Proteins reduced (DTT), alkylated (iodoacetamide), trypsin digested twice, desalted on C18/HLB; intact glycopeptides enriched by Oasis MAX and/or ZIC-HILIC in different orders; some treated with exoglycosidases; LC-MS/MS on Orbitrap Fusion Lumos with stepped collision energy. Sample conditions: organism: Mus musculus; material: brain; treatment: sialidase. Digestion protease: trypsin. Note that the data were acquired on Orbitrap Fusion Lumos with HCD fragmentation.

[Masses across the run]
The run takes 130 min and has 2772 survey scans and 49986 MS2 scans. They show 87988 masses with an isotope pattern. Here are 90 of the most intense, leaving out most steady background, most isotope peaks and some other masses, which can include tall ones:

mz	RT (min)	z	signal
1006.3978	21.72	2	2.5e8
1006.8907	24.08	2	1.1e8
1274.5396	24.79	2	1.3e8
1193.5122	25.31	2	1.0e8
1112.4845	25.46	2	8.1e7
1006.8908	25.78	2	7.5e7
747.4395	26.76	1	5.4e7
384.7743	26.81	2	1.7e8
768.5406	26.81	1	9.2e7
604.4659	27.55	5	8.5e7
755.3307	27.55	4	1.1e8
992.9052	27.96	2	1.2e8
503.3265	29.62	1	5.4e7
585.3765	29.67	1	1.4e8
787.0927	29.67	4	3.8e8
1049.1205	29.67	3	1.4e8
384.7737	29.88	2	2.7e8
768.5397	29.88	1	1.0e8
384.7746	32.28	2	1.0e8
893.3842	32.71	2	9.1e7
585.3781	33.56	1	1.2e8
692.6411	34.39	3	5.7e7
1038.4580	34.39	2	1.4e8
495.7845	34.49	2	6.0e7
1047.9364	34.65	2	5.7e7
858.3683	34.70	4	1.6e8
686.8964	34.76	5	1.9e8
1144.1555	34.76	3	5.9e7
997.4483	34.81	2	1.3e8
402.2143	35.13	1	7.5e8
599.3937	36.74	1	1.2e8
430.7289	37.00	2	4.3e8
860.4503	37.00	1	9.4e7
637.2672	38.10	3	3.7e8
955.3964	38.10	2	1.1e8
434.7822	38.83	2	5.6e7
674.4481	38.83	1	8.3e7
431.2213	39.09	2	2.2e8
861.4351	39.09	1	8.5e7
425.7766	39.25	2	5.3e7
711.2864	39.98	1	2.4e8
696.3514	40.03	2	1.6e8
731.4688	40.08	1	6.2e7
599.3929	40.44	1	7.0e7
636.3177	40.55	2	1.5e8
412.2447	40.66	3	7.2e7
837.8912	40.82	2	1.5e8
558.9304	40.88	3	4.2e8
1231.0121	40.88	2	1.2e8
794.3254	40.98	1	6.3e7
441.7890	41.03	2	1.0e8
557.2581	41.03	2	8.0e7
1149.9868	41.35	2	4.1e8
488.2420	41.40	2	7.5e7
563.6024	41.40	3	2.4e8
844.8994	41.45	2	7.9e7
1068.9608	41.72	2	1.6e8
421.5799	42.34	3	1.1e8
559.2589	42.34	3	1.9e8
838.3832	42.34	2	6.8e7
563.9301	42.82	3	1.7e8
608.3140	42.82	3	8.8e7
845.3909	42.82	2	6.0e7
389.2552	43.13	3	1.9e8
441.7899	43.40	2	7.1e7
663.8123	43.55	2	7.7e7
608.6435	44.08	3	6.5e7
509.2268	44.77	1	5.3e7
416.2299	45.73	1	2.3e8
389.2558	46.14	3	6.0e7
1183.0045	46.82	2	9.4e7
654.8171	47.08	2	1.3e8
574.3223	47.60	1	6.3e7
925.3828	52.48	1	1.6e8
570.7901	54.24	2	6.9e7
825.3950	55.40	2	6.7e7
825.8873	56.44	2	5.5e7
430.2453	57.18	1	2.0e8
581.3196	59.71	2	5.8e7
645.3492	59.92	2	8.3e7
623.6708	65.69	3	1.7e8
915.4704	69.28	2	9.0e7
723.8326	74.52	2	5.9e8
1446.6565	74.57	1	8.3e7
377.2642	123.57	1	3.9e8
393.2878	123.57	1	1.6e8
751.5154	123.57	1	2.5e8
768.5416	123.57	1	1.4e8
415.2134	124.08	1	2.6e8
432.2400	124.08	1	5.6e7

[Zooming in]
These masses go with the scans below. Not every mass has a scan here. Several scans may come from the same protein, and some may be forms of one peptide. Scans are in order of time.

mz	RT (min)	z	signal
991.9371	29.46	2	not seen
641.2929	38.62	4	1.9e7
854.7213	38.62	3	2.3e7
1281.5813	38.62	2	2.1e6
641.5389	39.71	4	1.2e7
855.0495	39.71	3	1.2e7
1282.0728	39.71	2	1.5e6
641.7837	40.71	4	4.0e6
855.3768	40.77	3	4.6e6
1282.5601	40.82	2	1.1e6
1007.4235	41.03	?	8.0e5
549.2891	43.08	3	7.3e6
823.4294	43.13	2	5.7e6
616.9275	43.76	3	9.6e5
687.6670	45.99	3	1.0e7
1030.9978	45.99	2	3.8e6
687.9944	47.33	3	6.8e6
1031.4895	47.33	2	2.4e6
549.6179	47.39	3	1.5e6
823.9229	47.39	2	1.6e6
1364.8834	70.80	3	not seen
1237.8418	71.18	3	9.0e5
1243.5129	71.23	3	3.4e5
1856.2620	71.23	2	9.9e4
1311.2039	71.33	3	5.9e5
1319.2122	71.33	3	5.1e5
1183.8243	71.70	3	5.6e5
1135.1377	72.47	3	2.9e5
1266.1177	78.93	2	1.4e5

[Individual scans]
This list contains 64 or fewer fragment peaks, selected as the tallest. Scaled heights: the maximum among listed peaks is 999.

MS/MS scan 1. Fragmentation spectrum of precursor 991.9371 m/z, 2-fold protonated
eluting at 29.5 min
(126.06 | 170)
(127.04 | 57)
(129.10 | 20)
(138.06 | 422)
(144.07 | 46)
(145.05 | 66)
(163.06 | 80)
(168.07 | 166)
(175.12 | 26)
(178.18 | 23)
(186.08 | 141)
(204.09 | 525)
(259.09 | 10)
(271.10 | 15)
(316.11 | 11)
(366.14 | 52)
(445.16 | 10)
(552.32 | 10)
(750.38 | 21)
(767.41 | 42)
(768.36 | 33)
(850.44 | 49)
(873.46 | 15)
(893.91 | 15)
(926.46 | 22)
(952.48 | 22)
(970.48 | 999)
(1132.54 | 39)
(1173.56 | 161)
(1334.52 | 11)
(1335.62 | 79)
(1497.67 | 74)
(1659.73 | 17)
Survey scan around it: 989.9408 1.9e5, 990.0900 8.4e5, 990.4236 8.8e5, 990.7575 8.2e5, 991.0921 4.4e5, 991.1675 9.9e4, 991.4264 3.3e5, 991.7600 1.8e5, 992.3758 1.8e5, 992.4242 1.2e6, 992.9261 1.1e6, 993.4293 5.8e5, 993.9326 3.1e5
Fragment annotation: 175.12 (y1 +R), 1334.52 (y11)
Proposed sequence: HGNIQVSC[+57.0215]VEC[+57.0215]SNQ[+0.9840]HGR
Chance of being right: 30%
Also possible: HGNIQVSC[+57.0215]VEC[+57.0215]SN[+0.9840]QHGR (confidence 15%)
The doubt is over which residue is modified.

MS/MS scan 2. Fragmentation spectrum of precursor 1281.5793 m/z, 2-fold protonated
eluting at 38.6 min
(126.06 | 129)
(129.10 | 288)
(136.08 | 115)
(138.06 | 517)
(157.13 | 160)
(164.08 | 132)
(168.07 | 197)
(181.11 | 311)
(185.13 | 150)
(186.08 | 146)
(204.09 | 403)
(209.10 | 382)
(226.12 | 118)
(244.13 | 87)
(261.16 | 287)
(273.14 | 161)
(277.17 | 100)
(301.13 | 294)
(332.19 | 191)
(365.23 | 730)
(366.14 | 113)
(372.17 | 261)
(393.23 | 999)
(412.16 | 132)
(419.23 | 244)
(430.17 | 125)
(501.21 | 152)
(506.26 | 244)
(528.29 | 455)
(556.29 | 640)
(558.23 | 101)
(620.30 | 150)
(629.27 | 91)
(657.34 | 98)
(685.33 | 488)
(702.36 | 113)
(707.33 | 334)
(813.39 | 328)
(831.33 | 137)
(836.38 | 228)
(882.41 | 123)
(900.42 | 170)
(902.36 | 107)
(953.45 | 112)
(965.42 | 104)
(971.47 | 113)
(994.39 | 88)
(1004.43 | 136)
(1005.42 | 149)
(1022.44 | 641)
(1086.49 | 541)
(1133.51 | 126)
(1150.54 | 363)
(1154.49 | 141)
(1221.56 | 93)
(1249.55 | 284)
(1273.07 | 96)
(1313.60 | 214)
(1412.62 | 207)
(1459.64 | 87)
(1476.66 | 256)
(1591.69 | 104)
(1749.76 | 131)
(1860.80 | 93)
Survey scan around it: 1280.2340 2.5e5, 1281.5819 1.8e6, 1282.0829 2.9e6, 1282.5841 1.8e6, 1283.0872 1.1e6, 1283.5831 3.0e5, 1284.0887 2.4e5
Fragment annotation: 261.16 (y2 +NK), 332.19 (y3 +A), 419.23 (y4 +S), 506.26 (y5 +S), 620.30 (y6 +N), 707.33 (y7 +S), 836.38 (y8 +E), 965.42 (y9 +E), 1022.44 (y10 +G), 1150.54 (y11 +K), 1313.60 (y12 +Y), 1476.66 (y13 +Y), 1591.69 (y14 +D), 1749.76 (y16 +SA), 185.13 (b2 +AI), 393.23 (b4 +AH), 556.29 (b5 +Y), 685.33 (b6 +E), 813.39 (b7 +Q), 900.42 (b8 +S), 971.47 (b9 +A), 1086.49 (b10 +D), 1249.55 (b11 +Y), 1412.62 (b12 +Y), 129.10 (y1-H2O), 244.13 (y2-NH3), 1004.43 (y10-H2O), 1005.42 (y10-NH3), 1133.51 (y11-NH3), 1459.64 (y13-NH3), 1860.80 (y17-NH3), 882.41 (b8-H2O), 953.45 (b9-H2O), 157.13 (a2), 365.23 (a4), 528.29 (a5), 657.34 (a6), 1221.56 (a11), 1273.07 (parent-NH3 2+), 181.11 (internal AH-CO), 209.10 (internal AH), 273.14 (internal HY-CO), 301.13 (internal HY), 372.17 (internal AHY), 412.16 (internal HYE-H2O), 430.17 (internal HYE), 501.21 (internal AHYE), 558.23 (internal HYEQ), 136.08 (Y immonium)
Proposed sequence: AIAHYEQSADYYKGEESNSSANK
Chance of being right: 99%
Also possible: none in contention

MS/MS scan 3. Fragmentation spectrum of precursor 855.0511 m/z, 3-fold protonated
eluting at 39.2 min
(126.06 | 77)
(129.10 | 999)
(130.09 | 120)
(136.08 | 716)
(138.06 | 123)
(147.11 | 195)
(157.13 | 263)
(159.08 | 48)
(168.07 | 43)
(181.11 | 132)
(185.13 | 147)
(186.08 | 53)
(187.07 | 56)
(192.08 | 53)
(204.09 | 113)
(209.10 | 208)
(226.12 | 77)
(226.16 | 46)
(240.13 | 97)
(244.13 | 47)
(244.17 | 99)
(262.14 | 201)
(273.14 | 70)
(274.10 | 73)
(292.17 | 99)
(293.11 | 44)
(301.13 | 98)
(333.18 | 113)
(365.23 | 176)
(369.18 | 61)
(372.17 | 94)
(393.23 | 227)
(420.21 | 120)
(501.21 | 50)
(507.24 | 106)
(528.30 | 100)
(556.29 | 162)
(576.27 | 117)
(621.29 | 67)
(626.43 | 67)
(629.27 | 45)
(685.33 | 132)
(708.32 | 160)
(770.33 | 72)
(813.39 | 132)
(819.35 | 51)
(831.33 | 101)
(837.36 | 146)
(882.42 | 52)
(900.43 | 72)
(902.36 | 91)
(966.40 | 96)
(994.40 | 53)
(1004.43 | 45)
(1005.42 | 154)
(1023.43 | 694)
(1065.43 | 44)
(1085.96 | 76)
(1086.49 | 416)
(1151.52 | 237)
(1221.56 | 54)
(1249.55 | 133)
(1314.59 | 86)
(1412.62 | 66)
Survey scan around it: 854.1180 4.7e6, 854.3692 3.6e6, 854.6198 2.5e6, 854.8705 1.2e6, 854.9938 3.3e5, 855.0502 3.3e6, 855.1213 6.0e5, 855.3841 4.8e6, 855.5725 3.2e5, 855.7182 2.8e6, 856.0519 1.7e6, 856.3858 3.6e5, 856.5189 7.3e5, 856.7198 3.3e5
Against scan 2, this peptide measures about 0.99 Da heavier. Shared peaks include scan 2's b4, b5, b6, b7, b8, b10, b11 and b12. Shifted by that mass: scan 2's y2 to 262.14, y3 to 333.18, y4 to 420.21, y5 to 507.24, y6 to 621.29.
Fragment annotation: 147.11 (y1 +K), 262.14 (y2 +N[+0.9840]), 333.18 (y3 +A), 420.21 (y4 +S), 507.24 (y5 +S), 621.29 (y6 +N), 708.32 (y7 +S), 837.36 (y8 +E), 966.40 (y9 +E), 1023.43 (y10 +G), 1151.52 (y11 +K), 576.27 (y11 2+), 1314.59 (y12 +Y), 1004.43 (y18 2+), 1085.96 (y19 2+ +Y), 185.13 (b2 +AI), 393.23 (b4 +AH), 556.29 (b5 +Y), 685.33 (b6 +E), 813.39 (b7 +Q), 900.43 (b8 +S), 1086.49 (b10 +AD), 1249.55 (b11 +Y), 1412.62 (b12 +Y), 129.10 (y1-H2O), 130.09 (y1-NH3), 244.13 (y2-H2O), 819.35 (y8-H2O), 1005.42 (y10-H2O), 882.42 (b8-H2O), 157.13 (a2), 365.23 (a4), 528.30 (a5), 1221.56 (a11), 159.08 (internal SA), 181.11 (internal AH-CO), 187.07 (internal AD), 209.10 (internal AH), 273.14 (internal HY-CO), 274.10 (internal SAD), 292.17 (internal YK), 293.11 (internal YE), 301.13 (internal HY), 372.17 (internal AHY), 501.21 (internal AHYE), 136.08 (Y immonium)
Proposed sequence: AIAHYEQSADYYKGEESNSSAN[+0.9840]K
Chance of being right: 99%
Also possible: none in contention

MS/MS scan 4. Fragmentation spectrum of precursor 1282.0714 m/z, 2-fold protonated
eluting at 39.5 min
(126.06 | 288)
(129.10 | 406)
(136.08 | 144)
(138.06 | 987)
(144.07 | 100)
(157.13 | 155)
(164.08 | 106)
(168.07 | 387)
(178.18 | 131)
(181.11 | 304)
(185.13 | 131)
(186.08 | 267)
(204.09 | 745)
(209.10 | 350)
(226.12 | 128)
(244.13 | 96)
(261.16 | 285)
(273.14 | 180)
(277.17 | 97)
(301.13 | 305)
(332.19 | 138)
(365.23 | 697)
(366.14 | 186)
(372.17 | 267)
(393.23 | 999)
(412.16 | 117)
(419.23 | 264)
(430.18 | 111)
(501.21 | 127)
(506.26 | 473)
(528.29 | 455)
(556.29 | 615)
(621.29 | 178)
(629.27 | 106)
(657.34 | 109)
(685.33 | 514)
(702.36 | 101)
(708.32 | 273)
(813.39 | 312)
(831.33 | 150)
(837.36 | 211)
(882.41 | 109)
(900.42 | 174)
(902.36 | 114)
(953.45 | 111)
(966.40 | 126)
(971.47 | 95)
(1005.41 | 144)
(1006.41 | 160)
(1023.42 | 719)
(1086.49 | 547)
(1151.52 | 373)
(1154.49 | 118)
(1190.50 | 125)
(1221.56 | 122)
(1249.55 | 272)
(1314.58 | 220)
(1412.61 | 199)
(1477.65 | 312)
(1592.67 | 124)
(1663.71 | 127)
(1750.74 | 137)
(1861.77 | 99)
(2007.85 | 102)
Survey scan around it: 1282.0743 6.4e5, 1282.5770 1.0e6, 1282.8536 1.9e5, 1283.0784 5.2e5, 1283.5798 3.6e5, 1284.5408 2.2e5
The same neutral mass as scan 3, at another charge and at about the same time. A modification may sit on another residue here, which would move the fragments between the two sites. Shared peaks include scan 3's b12, y6, y7, y8, y9, y10, y11 and y12.
Fragment annotation: 261.16 (y2 +NK), 332.19 (y3 +A), 419.23 (y4 +S), 506.26 (y5 +S), 621.29 (y6 +N[+0.9840]), 708.32 (y7 +S), 837.36 (y8 +E), 966.40 (y9 +E), 1023.42 (y10 +G), 1151.52 (y11 +K), 1314.58 (y12 +Y), 1477.65 (y13 +Y), 1592.67 (y14 +D), 1663.71 (y15 +A), 1750.74 (y16 +S), 2007.85 (y18 +EQ), 1154.49 (y20 2+ +HY), 185.13 (b2 +AI), 393.23 (b4 +AH), 556.29 (b5 +Y), 685.33 (b6 +E), 813.39 (b7 +Q), 900.42 (b8 +S), 971.47 (b9 +A), 1086.49 (b10 +D), 1249.55 (b11 +Y), 1412.61 (b12 +Y), 129.10 (y1-H2O), 244.13 (y2-NH3), 1005.41 (y10-H2O), 1006.41 (y10-NH3), 1861.77 (y17-NH3), 882.41 (b8-H2O), 953.45 (b9-H2O), 157.13 (a2), 365.23 (a4), 528.29 (a5), 657.34 (a6), 1221.56 (a11), 181.11 (internal AH-CO), 209.10 (internal AH), 273.14 (internal HY-CO), 301.13 (internal HY), 372.17 (internal AHY), 412.16 (internal HYE-H2O), 430.18 (internal HYE), 501.21 (internal AHYE), 136.08 (Y immonium)
Proposed sequence: AIAHYEQSADYYKGEESN[+0.9840]SSANK
Chance of being right: 99%
Also possible: none in contention

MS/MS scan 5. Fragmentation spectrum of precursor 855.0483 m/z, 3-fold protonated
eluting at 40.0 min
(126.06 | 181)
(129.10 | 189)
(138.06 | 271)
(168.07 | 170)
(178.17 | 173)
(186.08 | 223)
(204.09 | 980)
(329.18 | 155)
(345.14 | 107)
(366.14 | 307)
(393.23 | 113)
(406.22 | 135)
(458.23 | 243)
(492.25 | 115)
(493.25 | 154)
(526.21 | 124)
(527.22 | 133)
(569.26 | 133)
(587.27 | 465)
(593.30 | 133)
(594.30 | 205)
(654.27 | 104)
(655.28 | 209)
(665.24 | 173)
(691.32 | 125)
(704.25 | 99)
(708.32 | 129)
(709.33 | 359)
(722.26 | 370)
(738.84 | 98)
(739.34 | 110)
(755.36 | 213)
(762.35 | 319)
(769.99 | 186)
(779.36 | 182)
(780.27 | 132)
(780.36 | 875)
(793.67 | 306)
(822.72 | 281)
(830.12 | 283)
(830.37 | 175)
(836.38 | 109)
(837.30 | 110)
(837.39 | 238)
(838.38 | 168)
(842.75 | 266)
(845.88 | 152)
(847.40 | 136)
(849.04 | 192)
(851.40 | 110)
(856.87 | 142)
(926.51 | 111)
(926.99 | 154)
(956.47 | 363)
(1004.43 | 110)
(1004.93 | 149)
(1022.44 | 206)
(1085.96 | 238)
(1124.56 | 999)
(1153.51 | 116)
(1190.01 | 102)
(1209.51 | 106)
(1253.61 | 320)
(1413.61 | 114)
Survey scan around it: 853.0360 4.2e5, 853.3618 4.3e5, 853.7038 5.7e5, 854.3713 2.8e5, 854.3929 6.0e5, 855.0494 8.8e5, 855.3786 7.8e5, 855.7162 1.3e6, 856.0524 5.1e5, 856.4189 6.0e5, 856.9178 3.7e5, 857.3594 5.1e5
The same precursor as scan 3. A modification may sit on another residue here, which would move the fragments between the two sites. Shared peaks include scan 3's b4, y18 2+ and y19 2+.
Fragment annotation: 836.38 (y8), 1022.44 (y10 +GE), 738.84 (y13 2+ +YYK), 1004.43 (y18 2+), 1085.96 (y19 2+ +Y), 769.99 (y20 3+ +H), 1190.01 (y21 2+ +A), 793.67 (y21 3+), 393.23 (b4), 1413.61 (b12), 129.10 (y1-H2O), 762.35 (b13-H2O 2+), 849.04 (parent-H2O 3+), 739.34 (y13 2+ iso1), 1004.93 (y18 2+ iso1)
Proposed sequence: AIAHYEQ[+0.9840]SADYYKGEESNSSANK
Chance of being right: 80%
Also possible: none in contention

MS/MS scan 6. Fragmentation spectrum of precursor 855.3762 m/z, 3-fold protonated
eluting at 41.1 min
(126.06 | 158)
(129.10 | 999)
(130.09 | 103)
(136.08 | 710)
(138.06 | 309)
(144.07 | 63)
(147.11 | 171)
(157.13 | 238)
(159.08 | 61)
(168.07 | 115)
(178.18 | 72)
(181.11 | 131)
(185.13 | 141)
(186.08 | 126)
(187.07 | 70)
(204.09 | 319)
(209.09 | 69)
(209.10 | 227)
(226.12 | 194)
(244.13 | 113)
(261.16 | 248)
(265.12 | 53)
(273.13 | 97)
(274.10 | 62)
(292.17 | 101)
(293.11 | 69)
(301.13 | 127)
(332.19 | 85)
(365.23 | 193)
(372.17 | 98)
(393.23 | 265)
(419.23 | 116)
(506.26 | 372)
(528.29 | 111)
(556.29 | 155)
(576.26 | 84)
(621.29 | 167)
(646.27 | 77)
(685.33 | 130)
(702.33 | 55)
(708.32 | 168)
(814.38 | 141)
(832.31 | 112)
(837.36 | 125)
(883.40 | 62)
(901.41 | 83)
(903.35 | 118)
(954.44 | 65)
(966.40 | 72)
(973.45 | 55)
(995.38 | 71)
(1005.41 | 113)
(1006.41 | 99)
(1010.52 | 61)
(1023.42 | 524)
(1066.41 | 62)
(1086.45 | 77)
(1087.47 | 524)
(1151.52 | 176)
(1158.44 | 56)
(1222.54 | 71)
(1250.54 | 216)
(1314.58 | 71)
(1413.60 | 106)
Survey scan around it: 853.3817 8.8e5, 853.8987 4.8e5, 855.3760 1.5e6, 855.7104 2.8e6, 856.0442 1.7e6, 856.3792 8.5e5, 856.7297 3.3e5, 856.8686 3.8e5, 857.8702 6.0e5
Relative to scan 3, the neutral mass is about 0.98 Da heavier. The peaks in common include scan 3's y6, y7, y8, y9, y10, y11, y11 2+ and y12. Moved by the same mass: scan 3's b7 to 814.38, b8 to 901.41, b10 to 1087.47, b11 to 1250.54, b12 to 1413.60.
Fragment annotation: 147.11 (y1 +K), 261.16 (y2 +N), 332.19 (y3 +A), 419.23 (y4 +S), 506.26 (y5 +S), 621.29 (y6 +N[+0.9840]), 708.32 (y7 +S), 837.36 (y8 +E), 966.40 (y9 +E), 1023.42 (y10 +G), 1151.52 (y11 +K), 576.26 (y11 2+), 1314.58 (y12 +Y), 1086.45 (y19 2+), 185.13 (b2 +AI), 393.23 (b4 +AH), 556.29 (b5 +Y), 685.33 (b6 +E), 814.38 (b7 +Q[+0.9840]), 901.41 (b8 +S), 1087.47 (b10 +AD), 1250.54 (b11 +Y), 1413.60 (b12 +Y), 129.10 (y1-H2O), 130.09 (y1-NH3), 244.13 (y2-NH3), 1005.41 (y10-H2O), 1006.41 (y10-NH3), 883.40 (b8-H2O), 954.44 (b9-H2O), 157.13 (a2), 365.23 (a4), 528.29 (a5), 1222.54 (a11), 159.08 (internal SA), 181.11 (internal AH-CO), 187.07 (internal AD), 209.10 (internal AH), 265.12 (internal YE-CO), 273.13 (internal HY-CO), 274.10 (internal SAD), 292.17 (internal YK), 293.11 (internal YE), 301.13 (internal HY), 372.17 (internal AHY), 136.08 (Y immonium)
Proposed sequence: AIAHYEQ[+0.9840]SADYYKGEESN[+0.9840]SSANK
Chance of being right: 99%
Also possible: none in contention

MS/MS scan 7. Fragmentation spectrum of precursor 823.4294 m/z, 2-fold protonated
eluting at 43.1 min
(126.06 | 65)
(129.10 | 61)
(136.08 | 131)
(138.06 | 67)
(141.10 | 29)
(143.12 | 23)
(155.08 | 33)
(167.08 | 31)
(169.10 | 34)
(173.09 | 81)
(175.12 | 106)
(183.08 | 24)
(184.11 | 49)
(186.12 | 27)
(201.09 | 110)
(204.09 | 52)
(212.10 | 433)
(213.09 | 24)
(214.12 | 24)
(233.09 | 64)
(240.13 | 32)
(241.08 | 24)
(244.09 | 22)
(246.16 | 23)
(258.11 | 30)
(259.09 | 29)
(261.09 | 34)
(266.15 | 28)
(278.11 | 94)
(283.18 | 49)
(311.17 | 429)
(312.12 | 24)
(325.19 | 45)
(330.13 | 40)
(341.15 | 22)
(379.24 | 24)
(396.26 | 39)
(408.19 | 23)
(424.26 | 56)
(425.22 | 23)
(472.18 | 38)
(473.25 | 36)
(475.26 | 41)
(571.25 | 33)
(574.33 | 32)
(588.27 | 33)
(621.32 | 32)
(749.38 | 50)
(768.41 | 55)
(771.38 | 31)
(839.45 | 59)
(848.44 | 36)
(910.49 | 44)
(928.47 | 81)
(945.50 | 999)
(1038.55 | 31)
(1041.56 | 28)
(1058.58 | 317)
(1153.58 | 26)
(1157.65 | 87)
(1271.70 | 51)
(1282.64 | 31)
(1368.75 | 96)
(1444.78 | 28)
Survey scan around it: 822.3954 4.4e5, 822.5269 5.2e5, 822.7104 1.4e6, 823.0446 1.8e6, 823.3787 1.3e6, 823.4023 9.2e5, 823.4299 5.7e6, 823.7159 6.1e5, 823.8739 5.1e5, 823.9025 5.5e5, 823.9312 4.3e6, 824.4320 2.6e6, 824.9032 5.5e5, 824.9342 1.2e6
Fragment annotation: 175.12 (y1 +R), 621.32 (y5), 749.38 (y6 +Q), 848.44 (y7 +V), 945.50 (y8 +P), 473.25 (y8 2+), 1058.58 (y9 +L), 1157.65 (y10 +V), 1271.70 (y11 +N), 1368.75 (y12 +P), 278.11 (b2 +YN), 588.27 (b5 +PNV), 928.47 (y8-NH3), 1041.56 (y9-NH3), 261.09 (b2-NH3), 472.18 (b4-NH3), 571.25 (b5-NH3), 184.11 (internal NP-CO), 186.12 (internal GK), 212.10 (internal NP), 214.12 (internal NV), 311.17 (internal PNV), 325.19 (internal PVQ), 424.26 (internal PNVL), 425.22 (internal NPNV), 136.08 (Y immonium)
Proposed sequence: YNPNVLPVQC[+57.0215]TGKR
Chance of being right: 99%
Also possible: none in contention

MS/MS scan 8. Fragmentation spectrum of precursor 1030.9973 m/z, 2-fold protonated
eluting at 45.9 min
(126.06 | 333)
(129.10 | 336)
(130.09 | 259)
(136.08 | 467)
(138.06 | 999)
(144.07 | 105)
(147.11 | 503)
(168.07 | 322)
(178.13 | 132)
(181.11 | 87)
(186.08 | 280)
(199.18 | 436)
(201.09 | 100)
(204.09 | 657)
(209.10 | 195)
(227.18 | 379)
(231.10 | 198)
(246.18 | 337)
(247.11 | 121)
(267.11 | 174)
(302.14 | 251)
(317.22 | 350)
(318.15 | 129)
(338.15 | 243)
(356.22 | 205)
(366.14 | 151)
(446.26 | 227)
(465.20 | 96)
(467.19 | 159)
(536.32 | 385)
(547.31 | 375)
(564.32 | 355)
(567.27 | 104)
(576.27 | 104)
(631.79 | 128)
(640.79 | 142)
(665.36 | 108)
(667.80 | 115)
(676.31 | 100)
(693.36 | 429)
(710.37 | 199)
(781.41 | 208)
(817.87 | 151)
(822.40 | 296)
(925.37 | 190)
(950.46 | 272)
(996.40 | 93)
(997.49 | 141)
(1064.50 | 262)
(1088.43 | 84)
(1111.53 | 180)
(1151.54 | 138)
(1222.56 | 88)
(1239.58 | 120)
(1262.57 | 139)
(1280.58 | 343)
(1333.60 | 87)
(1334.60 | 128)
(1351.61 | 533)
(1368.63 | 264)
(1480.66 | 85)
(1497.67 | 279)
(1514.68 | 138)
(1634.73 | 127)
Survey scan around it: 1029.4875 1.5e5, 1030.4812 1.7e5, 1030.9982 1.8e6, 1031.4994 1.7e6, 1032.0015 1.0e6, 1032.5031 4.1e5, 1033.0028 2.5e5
Fragment annotation: 147.11 (y1 +K), 246.18 (y2 +V), 317.22 (y3 +A), 446.26 (y4 +E), 547.31 (y5 +T), 710.37 (y6 +Y), 781.41 (y7 +A), 997.49 (y9 +SE), 1111.53 (y10 +N), 1239.58 (y11 +Q), 1368.63 (y12 +E), 1497.67 (y13 +E), 1634.73 (y14 +H), 817.87 (y14 2+), 227.18 (b2 +LL), 356.22 (b3 +E), 564.32 (b5 +AH), 693.36 (b6 +E), 822.40 (b7 +E), 950.46 (b8 +Q), 1064.50 (b9 +N), 1151.54 (b10 +S), 576.27 (b10 2+), 1280.58 (b11 +E), 640.79 (b11 2+), 1351.61 (b12 +A), 676.31 (b12 2+), 1514.68 (b13 +Y), 129.10 (y1-H2O), 130.09 (y1-NH3), 1222.56 (y11-NH3), 1480.66 (y13-NH3), 567.27 (b10-H2O 2+), 1262.57 (b11-H2O), 631.79 (b11-H2O 2+), 1333.60 (b12-H2O), 1334.60 (b12-NH3), 667.80 (b12-NH3 2+), 199.18 (a2), 536.32 (a5), 665.36 (a6), 181.11 (internal AH-CO), 201.09 (internal EA), 209.10 (internal AH), 231.10 (internal TE), 267.11 (internal HE), 302.14 (internal TEA), 338.15 (internal EAH), 465.20 (internal EAYT), 467.19 (internal EAHE), 136.08 (Y immonium)
Proposed sequence: LLEAHEEQNSEAYTEAVK
Chance of being right: 99%
Also possible: none in contention

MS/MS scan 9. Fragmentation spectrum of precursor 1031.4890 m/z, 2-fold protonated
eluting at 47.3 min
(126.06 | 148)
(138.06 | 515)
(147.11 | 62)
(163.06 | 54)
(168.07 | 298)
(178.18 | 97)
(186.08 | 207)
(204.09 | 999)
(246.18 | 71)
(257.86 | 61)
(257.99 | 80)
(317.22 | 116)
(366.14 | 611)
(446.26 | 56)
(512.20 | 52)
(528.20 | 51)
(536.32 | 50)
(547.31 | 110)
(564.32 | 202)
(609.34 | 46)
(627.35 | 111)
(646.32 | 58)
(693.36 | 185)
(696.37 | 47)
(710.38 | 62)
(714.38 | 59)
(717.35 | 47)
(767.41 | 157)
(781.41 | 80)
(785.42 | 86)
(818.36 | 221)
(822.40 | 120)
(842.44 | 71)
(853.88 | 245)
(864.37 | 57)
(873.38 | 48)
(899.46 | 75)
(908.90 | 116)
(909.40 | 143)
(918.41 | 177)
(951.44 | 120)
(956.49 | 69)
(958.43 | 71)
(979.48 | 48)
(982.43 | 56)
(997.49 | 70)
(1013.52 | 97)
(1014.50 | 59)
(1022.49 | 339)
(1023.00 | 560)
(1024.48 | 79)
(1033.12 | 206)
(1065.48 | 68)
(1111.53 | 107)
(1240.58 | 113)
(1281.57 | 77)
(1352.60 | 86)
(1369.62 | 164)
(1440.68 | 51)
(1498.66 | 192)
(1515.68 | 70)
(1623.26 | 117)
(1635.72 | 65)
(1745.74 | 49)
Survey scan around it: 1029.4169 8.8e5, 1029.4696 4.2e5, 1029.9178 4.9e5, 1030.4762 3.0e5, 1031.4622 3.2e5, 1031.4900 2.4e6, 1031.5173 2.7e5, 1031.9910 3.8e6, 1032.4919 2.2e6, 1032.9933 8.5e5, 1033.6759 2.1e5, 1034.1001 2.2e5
Relative to scan 8, this peptide measures about 0.98 Da heavier. Recurring here: scan 8's y2, y3, y4, y5, y6, y7, y9 and y10. Moved by the same mass: scan 8's b8 to 951.44, b9 to 1065.48, b11 to 1281.57, b12 to 1352.60, b13 to 1515.68.
Fragment annotation: 147.11 (y1 +K), 246.18 (y2 +V), 317.22 (y3 +A), 446.26 (y4 +E), 547.31 (y5 +T), 710.38 (y6 +Y), 781.41 (y7 +A), 997.49 (y9 +SE), 1111.53 (y10 +N), 1240.58 (y11 +Q[+0.9840]), 1369.62 (y12 +E), 1498.66 (y13 +E), 1635.72 (y14 +H), 818.36 (y14 2+), 853.88 (y15 2+ +A), 918.41 (y16 2+ +E), 564.32 (b5), 693.36 (b6 +E), 822.40 (b7 +E), 951.44 (b8 +Q[+0.9840]), 1065.48 (b9 +N), 1281.57 (b11 +SE), 1352.60 (b12 +A), 1515.68 (b13 +Y), 1745.74 (b15 +TE), 873.38 (b15 2+), 908.90 (b16 2+ +A), 958.43 (b17 2+ +V), 979.48 (y9-H2O), 909.40 (y16-H2O 2+), 864.37 (b15-H2O 2+), 536.32 (a5), 1022.49 (parent-H2O 2+), 1023.00 (parent-H2O 2+ iso1)
Proposed sequence: LLEAHEEQ[+0.9840]NSEAYTEAVK
Chance of being right: 98%
Also possible: none in contention

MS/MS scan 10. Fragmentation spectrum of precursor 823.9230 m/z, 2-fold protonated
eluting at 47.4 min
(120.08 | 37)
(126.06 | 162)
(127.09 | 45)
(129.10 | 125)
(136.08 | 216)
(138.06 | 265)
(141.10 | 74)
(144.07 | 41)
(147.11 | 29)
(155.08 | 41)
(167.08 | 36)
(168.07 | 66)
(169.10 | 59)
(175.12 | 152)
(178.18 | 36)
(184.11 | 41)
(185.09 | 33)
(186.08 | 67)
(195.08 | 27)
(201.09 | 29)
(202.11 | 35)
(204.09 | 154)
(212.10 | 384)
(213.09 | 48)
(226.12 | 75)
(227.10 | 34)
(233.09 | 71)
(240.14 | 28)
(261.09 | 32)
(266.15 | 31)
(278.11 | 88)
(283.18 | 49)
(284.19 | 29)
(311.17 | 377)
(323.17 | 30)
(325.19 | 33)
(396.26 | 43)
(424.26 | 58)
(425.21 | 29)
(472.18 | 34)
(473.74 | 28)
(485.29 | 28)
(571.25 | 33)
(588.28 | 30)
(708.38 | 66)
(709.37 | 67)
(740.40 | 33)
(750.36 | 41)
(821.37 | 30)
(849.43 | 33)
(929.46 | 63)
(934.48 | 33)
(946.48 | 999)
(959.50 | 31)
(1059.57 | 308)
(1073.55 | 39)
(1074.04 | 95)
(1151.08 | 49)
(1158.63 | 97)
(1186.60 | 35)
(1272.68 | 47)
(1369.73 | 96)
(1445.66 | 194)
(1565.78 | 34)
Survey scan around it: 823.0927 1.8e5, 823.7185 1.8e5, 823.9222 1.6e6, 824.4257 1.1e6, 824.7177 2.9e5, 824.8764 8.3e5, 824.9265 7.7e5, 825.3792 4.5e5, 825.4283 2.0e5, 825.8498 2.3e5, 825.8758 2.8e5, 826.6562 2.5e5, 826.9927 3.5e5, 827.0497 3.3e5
Against scan 7, the neutral mass is about 0.99 Da heavier. Shared peaks include that scan's b2, b5 and y1. Shifted by that mass, divided by the ion's charge: scan 7's y6 to 750.36, y7 to 849.43, y8 to 946.48, y8 2+ to 473.74, y9 to 1059.57.
Fragment annotation: 175.12 (y1 +R), 750.36 (y6), 849.43 (y7 +V), 425.21 (y7 2+), 946.48 (y8 +P), 473.74 (y8 2+), 1059.57 (y9 +L), 1158.63 (y10 +V), 1272.68 (y11 +N), 1369.73 (y12 +P), 278.11 (b2 +YN), 588.28 (b5 +PNV), 929.46 (y8-NH3), 261.09 (b2-NH3), 472.18 (b4-NH3), 571.25 (b5-NH3), 184.11 (internal NP-CO), 212.10 (internal NP), 311.17 (internal PNV), 424.26 (internal PNVL), 136.08 (Y immonium)
Proposed sequence: YNPNVLPVQ[+0.9840]C[+57.0215]TGKR
Chance of being right: 95%
Also possible: none in contention

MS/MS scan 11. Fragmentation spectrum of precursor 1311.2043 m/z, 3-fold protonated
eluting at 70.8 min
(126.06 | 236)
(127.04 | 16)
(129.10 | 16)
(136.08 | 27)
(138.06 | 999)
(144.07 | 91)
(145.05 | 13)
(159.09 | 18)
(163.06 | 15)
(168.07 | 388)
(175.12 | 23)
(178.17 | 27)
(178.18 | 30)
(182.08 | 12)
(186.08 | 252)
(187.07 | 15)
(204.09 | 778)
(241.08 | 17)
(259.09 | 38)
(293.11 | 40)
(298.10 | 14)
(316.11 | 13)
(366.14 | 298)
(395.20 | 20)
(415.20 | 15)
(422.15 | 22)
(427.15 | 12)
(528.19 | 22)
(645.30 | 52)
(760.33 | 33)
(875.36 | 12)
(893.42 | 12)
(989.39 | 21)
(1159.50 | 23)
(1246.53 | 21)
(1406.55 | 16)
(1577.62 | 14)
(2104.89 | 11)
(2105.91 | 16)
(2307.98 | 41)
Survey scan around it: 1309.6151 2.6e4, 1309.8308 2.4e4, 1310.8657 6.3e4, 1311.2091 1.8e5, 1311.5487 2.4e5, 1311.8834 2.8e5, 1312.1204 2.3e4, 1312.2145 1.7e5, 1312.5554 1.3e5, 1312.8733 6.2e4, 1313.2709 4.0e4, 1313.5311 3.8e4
Fragment annotation: 175.12 (y1 +R), 395.20 (y3 +GY), 645.30 (y5 +SY), 760.33 (y6 +D), 875.36 (y7 +D), 989.39 (y8 +N), 1159.50 (y10 +GL), 1246.53 (y11 +S), 1406.55 (y12 +C[+57.0215]), 1577.62 (y14 +GN), 415.20 (b3 +LDW), 138.06 (HexNAc fragment), 144.07 (HexNAc fragment), 168.07 (HexNAc-2H2O), 186.08 (HexNAc-H2O), 204.09 (HexNAc), 366.14 (HexHexNAc), 528.19 (Hex2HexNAc), 2104.89 (Y0), 2307.98 (Y1), 136.08 (Y immonium), 159.09 (W immonium), 2105.91 (Y0 iso1)
Proposed sequence: LDWLGNC[+57.0215]SGLNDDSYGYR plus an N-glycan near 1826 Da; its composition is open, taking the precursor as the M+1 isotope peak
Chance of being right: 90%
Also possible: none in contention

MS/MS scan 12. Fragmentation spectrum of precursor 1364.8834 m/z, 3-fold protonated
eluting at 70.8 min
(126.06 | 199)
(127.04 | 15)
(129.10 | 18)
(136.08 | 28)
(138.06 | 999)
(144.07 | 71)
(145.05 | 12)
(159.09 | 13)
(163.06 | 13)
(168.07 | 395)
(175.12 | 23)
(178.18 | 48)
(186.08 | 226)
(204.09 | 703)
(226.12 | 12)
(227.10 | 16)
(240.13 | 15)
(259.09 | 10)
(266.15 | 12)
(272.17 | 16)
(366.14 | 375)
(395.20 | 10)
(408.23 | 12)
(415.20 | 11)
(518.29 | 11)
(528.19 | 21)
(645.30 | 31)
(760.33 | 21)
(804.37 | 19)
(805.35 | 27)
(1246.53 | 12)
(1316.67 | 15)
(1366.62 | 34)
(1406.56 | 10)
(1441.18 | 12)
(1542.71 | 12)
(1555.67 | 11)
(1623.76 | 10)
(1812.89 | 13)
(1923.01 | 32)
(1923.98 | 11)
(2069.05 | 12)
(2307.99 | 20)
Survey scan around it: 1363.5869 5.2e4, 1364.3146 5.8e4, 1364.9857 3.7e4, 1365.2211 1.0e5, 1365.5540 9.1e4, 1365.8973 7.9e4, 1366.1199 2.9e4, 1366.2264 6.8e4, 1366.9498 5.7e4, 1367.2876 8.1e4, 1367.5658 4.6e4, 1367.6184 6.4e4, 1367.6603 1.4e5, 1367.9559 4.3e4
Fragment annotation: no ion series assigned
Proposed sequence: unknown

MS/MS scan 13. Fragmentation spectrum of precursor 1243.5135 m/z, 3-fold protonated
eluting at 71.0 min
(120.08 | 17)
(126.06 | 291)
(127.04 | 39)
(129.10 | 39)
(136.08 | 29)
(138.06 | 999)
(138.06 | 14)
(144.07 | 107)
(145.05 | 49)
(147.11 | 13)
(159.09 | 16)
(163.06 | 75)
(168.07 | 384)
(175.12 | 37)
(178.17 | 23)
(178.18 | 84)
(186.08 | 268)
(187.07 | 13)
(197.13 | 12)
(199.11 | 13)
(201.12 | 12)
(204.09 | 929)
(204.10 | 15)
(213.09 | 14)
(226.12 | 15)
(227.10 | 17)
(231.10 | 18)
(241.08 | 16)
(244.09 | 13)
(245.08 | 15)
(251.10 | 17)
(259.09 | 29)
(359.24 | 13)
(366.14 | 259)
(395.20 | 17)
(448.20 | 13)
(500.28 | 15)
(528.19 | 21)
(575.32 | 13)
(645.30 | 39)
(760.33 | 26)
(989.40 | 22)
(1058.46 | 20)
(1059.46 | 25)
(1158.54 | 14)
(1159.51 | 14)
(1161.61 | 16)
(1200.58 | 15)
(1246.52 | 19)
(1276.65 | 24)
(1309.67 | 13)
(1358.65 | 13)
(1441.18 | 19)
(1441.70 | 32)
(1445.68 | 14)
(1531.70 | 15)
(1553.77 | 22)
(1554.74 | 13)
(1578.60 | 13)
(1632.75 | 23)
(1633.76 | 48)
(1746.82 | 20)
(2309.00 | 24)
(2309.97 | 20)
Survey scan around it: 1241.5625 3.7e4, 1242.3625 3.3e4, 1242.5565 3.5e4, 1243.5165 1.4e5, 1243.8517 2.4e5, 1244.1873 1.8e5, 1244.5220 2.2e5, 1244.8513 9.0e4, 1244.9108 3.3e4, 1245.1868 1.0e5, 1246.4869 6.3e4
Fragment annotation: no ion series assigned
Proposed sequence: unassigned

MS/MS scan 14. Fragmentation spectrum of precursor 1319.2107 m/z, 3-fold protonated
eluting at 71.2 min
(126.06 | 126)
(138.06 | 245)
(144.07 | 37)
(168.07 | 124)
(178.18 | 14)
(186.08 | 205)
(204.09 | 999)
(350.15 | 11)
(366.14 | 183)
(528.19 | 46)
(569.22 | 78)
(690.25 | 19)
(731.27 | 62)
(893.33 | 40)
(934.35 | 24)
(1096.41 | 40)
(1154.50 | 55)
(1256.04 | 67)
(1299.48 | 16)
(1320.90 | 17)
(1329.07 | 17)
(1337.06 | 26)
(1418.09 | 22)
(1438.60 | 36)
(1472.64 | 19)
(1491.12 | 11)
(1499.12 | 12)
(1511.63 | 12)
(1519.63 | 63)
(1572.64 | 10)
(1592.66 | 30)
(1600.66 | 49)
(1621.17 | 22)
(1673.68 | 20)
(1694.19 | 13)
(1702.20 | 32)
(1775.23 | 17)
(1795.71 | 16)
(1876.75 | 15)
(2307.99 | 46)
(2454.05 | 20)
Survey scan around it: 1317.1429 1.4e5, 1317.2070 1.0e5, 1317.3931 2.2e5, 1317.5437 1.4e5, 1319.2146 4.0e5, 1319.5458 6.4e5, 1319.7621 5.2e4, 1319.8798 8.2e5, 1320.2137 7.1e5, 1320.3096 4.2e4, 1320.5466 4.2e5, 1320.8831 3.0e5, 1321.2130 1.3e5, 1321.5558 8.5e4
Fragment annotation: no ion series assigned
Proposed sequence: unknown

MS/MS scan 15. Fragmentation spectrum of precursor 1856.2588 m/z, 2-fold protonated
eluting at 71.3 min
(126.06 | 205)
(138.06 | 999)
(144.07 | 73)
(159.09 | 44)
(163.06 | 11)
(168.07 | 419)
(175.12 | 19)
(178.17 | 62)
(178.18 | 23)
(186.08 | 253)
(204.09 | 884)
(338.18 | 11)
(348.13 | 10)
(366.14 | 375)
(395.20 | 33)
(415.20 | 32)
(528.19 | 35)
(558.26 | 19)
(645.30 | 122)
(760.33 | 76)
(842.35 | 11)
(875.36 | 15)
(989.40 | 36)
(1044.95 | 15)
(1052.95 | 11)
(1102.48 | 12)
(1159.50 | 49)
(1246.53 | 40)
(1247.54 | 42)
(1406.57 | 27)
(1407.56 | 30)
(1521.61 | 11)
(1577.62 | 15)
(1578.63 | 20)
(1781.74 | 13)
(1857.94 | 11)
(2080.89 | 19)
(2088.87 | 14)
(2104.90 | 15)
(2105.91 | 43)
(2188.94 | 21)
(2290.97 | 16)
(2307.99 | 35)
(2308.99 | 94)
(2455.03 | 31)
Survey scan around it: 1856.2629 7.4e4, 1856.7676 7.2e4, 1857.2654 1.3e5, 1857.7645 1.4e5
Fragment annotation: 175.12 (y1 +R), 338.18 (y2 +Y), 395.20 (y3 +G), 558.26 (y4 +Y), 645.30 (y5 +S), 760.33 (y6 +D), 875.36 (y7 +D), 989.40 (y8 +N), 1102.48 (y9 +L), 1159.50 (y10 +G), 1246.53 (y11 +S), 1406.57 (y12 +C[+57.0215]), 1577.62 (y14 +GN), 415.20 (b3 +LDW), 842.35 (b7-NH3), 138.06 (HexNAc fragment), 144.07 (HexNAc fragment), 168.07 (HexNAc-2H2O), 186.08 (HexNAc-H2O), 204.09 (HexNAc), 366.14 (HexHexNAc), 528.19 (Hex2HexNAc), 1052.95 (Y0 2+), 2104.90 (Y0), 2307.99 (Y1), 159.09 (W immonium), 1247.54 (y11 iso1), 1407.56 (y12 iso1), 1578.63 (y14 iso1), 2308.99 (Y1 iso1)
Proposed sequence: LDWLGNC[+57.0215]SGLNDDSYGYR with an N-glycan of about 1607 Da, composition not settled
Chance of being right: 90%
Also possible: none in contention

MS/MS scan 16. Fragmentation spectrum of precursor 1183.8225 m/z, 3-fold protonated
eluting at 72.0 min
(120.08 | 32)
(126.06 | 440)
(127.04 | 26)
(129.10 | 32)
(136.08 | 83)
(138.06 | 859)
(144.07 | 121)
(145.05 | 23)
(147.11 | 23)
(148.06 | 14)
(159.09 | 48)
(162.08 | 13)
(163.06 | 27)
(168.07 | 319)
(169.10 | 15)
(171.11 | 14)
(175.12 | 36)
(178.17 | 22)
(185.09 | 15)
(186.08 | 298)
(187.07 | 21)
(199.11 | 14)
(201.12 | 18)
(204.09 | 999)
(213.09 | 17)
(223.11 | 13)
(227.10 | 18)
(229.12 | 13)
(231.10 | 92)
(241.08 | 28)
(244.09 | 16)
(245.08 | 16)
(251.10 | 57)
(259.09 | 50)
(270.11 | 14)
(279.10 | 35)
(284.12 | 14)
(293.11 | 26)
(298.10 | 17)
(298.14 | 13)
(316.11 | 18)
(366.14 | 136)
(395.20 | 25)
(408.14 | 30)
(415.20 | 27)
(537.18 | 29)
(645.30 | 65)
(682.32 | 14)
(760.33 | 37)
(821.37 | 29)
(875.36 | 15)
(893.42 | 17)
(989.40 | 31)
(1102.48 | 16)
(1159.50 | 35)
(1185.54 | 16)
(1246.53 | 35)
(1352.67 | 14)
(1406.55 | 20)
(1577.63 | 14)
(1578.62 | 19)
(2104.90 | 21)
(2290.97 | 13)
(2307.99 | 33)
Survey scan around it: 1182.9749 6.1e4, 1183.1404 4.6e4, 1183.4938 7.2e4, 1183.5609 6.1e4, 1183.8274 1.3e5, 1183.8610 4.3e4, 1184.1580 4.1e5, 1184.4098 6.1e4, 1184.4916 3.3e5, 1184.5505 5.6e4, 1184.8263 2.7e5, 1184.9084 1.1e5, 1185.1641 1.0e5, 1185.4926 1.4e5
Fragment annotation: 175.12 (y1 +R), 395.20 (y3 +GY), 645.30 (y5 +SY), 760.33 (y6 +D), 875.36 (y7 +D), 989.40 (y8 +N), 1102.48 (y9 +L), 1159.50 (y10 +G), 1246.53 (y11 +S), 1406.55 (y12 +C[+57.0215]), 1577.63 (y14 +GN), 229.12 (b2 +LD), 415.20 (b3 +W), 682.32 (b6-NH3), 201.12 (a2), 138.06 (HexNAc fragment), 144.07 (HexNAc fragment), 168.07 (HexNAc-2H2O), 186.08 (HexNAc-H2O), 204.09 (HexNAc), 366.14 (HexHexNAc), 2104.90 (Y0), 2307.99 (Y1), 171.11 (internal LG), 223.11 (internal SY-CO), 251.10 (internal SY), 136.08 (Y immonium), 159.09 (W immonium)
Proposed sequence: LDWLGNC[+57.0215]SGLNDDSYGYR with an N-glycan of about 1445 Da, composition not settled
Chance of being right: 90%
Also possible: none in contention

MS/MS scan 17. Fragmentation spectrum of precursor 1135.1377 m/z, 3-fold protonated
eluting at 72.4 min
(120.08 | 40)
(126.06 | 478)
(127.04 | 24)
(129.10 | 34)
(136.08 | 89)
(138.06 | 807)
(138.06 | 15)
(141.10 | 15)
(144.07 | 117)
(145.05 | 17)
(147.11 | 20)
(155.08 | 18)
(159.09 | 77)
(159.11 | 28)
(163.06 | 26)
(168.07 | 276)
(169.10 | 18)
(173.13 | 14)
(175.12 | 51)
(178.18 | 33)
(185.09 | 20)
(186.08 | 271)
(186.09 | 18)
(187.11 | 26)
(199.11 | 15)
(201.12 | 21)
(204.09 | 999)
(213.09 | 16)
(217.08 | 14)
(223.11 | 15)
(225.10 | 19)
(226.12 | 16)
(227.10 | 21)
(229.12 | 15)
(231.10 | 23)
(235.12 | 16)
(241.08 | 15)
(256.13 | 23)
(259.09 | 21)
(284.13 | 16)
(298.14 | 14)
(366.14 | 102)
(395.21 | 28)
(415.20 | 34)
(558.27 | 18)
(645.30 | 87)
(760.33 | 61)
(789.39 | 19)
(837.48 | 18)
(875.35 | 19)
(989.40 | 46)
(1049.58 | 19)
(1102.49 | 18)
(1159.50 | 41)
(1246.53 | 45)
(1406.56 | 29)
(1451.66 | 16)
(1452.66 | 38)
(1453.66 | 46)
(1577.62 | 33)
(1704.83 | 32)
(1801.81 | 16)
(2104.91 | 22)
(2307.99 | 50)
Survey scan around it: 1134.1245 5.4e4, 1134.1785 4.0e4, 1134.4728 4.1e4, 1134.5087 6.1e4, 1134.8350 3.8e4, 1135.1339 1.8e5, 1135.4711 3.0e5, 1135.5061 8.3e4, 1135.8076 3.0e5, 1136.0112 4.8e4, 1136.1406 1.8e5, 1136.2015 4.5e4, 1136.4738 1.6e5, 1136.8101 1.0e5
Fragment annotation: 175.12 (y1 +R), 395.21 (y3 +GY), 558.27 (y4 +Y), 645.30 (y5 +S), 760.33 (y6 +D), 875.35 (y7 +D), 989.40 (y8 +N), 1102.49 (y9 +L), 1159.50 (y10 +G), 1246.53 (y11 +S), 1406.56 (y12 +C[+57.0215]), 1577.62 (y14 +GN), 229.12 (b2 +LD), 415.20 (b3 +W), 201.12 (a2), 138.06 (HexNAc fragment), 144.07 (HexNAc fragment), 168.07 (HexNAc-2H2O), 186.08 (HexNAc-H2O), 204.09 (HexNAc), 366.14 (HexHexNAc), 2104.91 (Y0), 2307.99 (Y1), 136.08 (Y immonium), 159.09 (W immonium)
Proposed sequence: LDWLGN[+1298.4760]C[+57.0215]SGLNDDSYGYR
Chance of being right: 90%
Also possible: none in contention

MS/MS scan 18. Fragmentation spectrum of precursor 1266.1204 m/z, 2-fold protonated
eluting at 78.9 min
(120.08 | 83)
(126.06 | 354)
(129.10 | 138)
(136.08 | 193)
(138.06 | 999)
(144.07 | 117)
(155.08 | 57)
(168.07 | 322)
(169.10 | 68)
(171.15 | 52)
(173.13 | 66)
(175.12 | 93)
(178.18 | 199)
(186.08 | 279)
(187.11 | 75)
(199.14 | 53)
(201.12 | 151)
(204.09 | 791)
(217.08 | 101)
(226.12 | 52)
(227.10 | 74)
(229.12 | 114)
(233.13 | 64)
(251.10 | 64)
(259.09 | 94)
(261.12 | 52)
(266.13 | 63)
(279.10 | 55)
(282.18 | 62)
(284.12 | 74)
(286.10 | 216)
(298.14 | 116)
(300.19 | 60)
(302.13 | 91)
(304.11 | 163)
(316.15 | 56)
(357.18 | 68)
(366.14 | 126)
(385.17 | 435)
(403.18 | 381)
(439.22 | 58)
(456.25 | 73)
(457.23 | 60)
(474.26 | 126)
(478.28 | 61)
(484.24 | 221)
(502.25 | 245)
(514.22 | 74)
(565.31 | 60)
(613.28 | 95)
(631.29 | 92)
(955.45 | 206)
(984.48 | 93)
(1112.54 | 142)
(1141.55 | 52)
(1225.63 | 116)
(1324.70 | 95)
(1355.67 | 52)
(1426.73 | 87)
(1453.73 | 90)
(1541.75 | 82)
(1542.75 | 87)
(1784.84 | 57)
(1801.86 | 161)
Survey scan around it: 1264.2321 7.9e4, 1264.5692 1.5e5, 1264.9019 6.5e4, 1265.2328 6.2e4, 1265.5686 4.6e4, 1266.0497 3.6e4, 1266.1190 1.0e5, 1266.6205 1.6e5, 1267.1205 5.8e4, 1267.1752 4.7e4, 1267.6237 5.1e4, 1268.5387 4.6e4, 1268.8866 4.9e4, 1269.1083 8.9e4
Fragment annotation: 175.12 (y1 +R), 1355.67 (y12), 201.12 (b2 +TV), 300.19 (b3 +V), 502.25 (b5 +DS), 631.29 (b6 +E), 282.18 (b3-H2O), 484.24 (b5-H2O), 613.28 (b6-H2O), 173.13 (a2), 474.26 (a5)
Proposed sequence: TVVDSEGRTETTVTRHEADSSPR with an M+1 precursor
Chance of being right: 85%
Also possible: none in contention

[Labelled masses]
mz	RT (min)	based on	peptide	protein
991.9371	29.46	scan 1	HGNIQVSC[+57.0215]VEC[+57.0215]SNQ[+0.9840]HGR (only a guess)	Dmxl2, if the peptide is right
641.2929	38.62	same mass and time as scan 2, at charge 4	AIAHYEQSADYYKGEESNSSANK	Napb (or a close relative)
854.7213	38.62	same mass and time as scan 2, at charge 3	AIAHYEQSADYYKGEESNSSANK	Napb (or a close relative)
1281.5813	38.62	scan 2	AIAHYEQSADYYKGEESNSSANK	Napb (or a close relative)
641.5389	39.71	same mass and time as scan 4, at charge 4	AIAHYEQSADYYKGEESN[+0.9840]SSANK	Napb (or a close relative)
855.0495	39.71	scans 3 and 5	AIAHYEQSADYYKGEESNSSAN[+0.9840]K	Napb (or a close relative)
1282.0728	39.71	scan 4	AIAHYEQSADYYKGEESN[+0.9840]SSANK	Napb (or a close relative)
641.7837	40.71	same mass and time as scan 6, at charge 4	AIAHYEQ[+0.9840]SADYYKGEESN[+0.9840]SSANK	Napb (or a close relative)
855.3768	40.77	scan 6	AIAHYEQ[+0.9840]SADYYKGEESN[+0.9840]SSANK	Napb (or a close relative)
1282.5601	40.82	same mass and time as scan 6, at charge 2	AIAHYEQ[+0.9840]SADYYKGEESN[+0.9840]SSANK	Napb (or a close relative)
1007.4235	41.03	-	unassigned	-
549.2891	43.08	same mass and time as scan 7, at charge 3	YNPNVLPVQC[+57.0215]TGKR	Atp1b1
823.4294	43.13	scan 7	YNPNVLPVQC[+57.0215]TGKR	Atp1b1
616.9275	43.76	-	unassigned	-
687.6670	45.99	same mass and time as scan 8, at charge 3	LLEAHEEQNSEAYTEAVK	Napb
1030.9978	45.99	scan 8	LLEAHEEQNSEAYTEAVK	Napb
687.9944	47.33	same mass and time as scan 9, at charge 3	LLEAHEEQ[+0.9840]NSEAYTEAVK	Napb
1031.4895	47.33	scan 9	LLEAHEEQ[+0.9840]NSEAYTEAVK	Napb
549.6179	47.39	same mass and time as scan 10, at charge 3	YNPNVLPVQ[+0.9840]C[+57.0215]TGKR	Atp1b1
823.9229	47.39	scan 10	YNPNVLPVQ[+0.9840]C[+57.0215]TGKR	Atp1b1
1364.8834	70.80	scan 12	unassigned	-
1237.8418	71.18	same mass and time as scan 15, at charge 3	LDWLGNC[+57.0215]SGLNDDSYGYR carrying about 1607 Da of N-glycan of unsettled composition	Atp1b1
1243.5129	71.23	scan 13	unassigned	-
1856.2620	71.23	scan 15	LDWLGNC[+57.0215]SGLNDDSYGYR plus an N-glycan near 1607 Da; its composition is open	Atp1b1
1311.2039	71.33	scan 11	LDWLGNC[+57.0215]SGLNDDSYGYR carrying about 1826 Da of N-glycan of unsettled composition, taking the precursor as the M+1 isotope peak	Atp1b1
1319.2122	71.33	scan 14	unassigned	-
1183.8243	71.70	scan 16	LDWLGNC[+57.0215]SGLNDDSYGYR carrying about 1445 Da of N-glycan of unsettled composition	Atp1b1
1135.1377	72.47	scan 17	LDWLGN[+1298.4760]C[+57.0215]SGLNDDSYGYR	Atp1b1
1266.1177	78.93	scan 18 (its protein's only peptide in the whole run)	TVVDSEGRTETTVTRHEADSSPR with an M+1 precursor	HAX1 (rests on one peptide)

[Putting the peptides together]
- Scans 2, 3, 4, 6, 8 and 9: 2 peptides of Beta-soluble NSF attachment protein (Napb, P28663). These scans cover residues 141-163 and 247-264 of its 298 residues. 1 of the peptides could also come from a close relative. Scan 5 may belong here too.
- Scans 7, 10, 11, 15, 16 and 17: 2 peptides of Sodium/potassium-transporting ATPase subunit beta-1 (Atp1b1, P14094). These scans cover residues 153-170 and 205-218 of its 304 residues.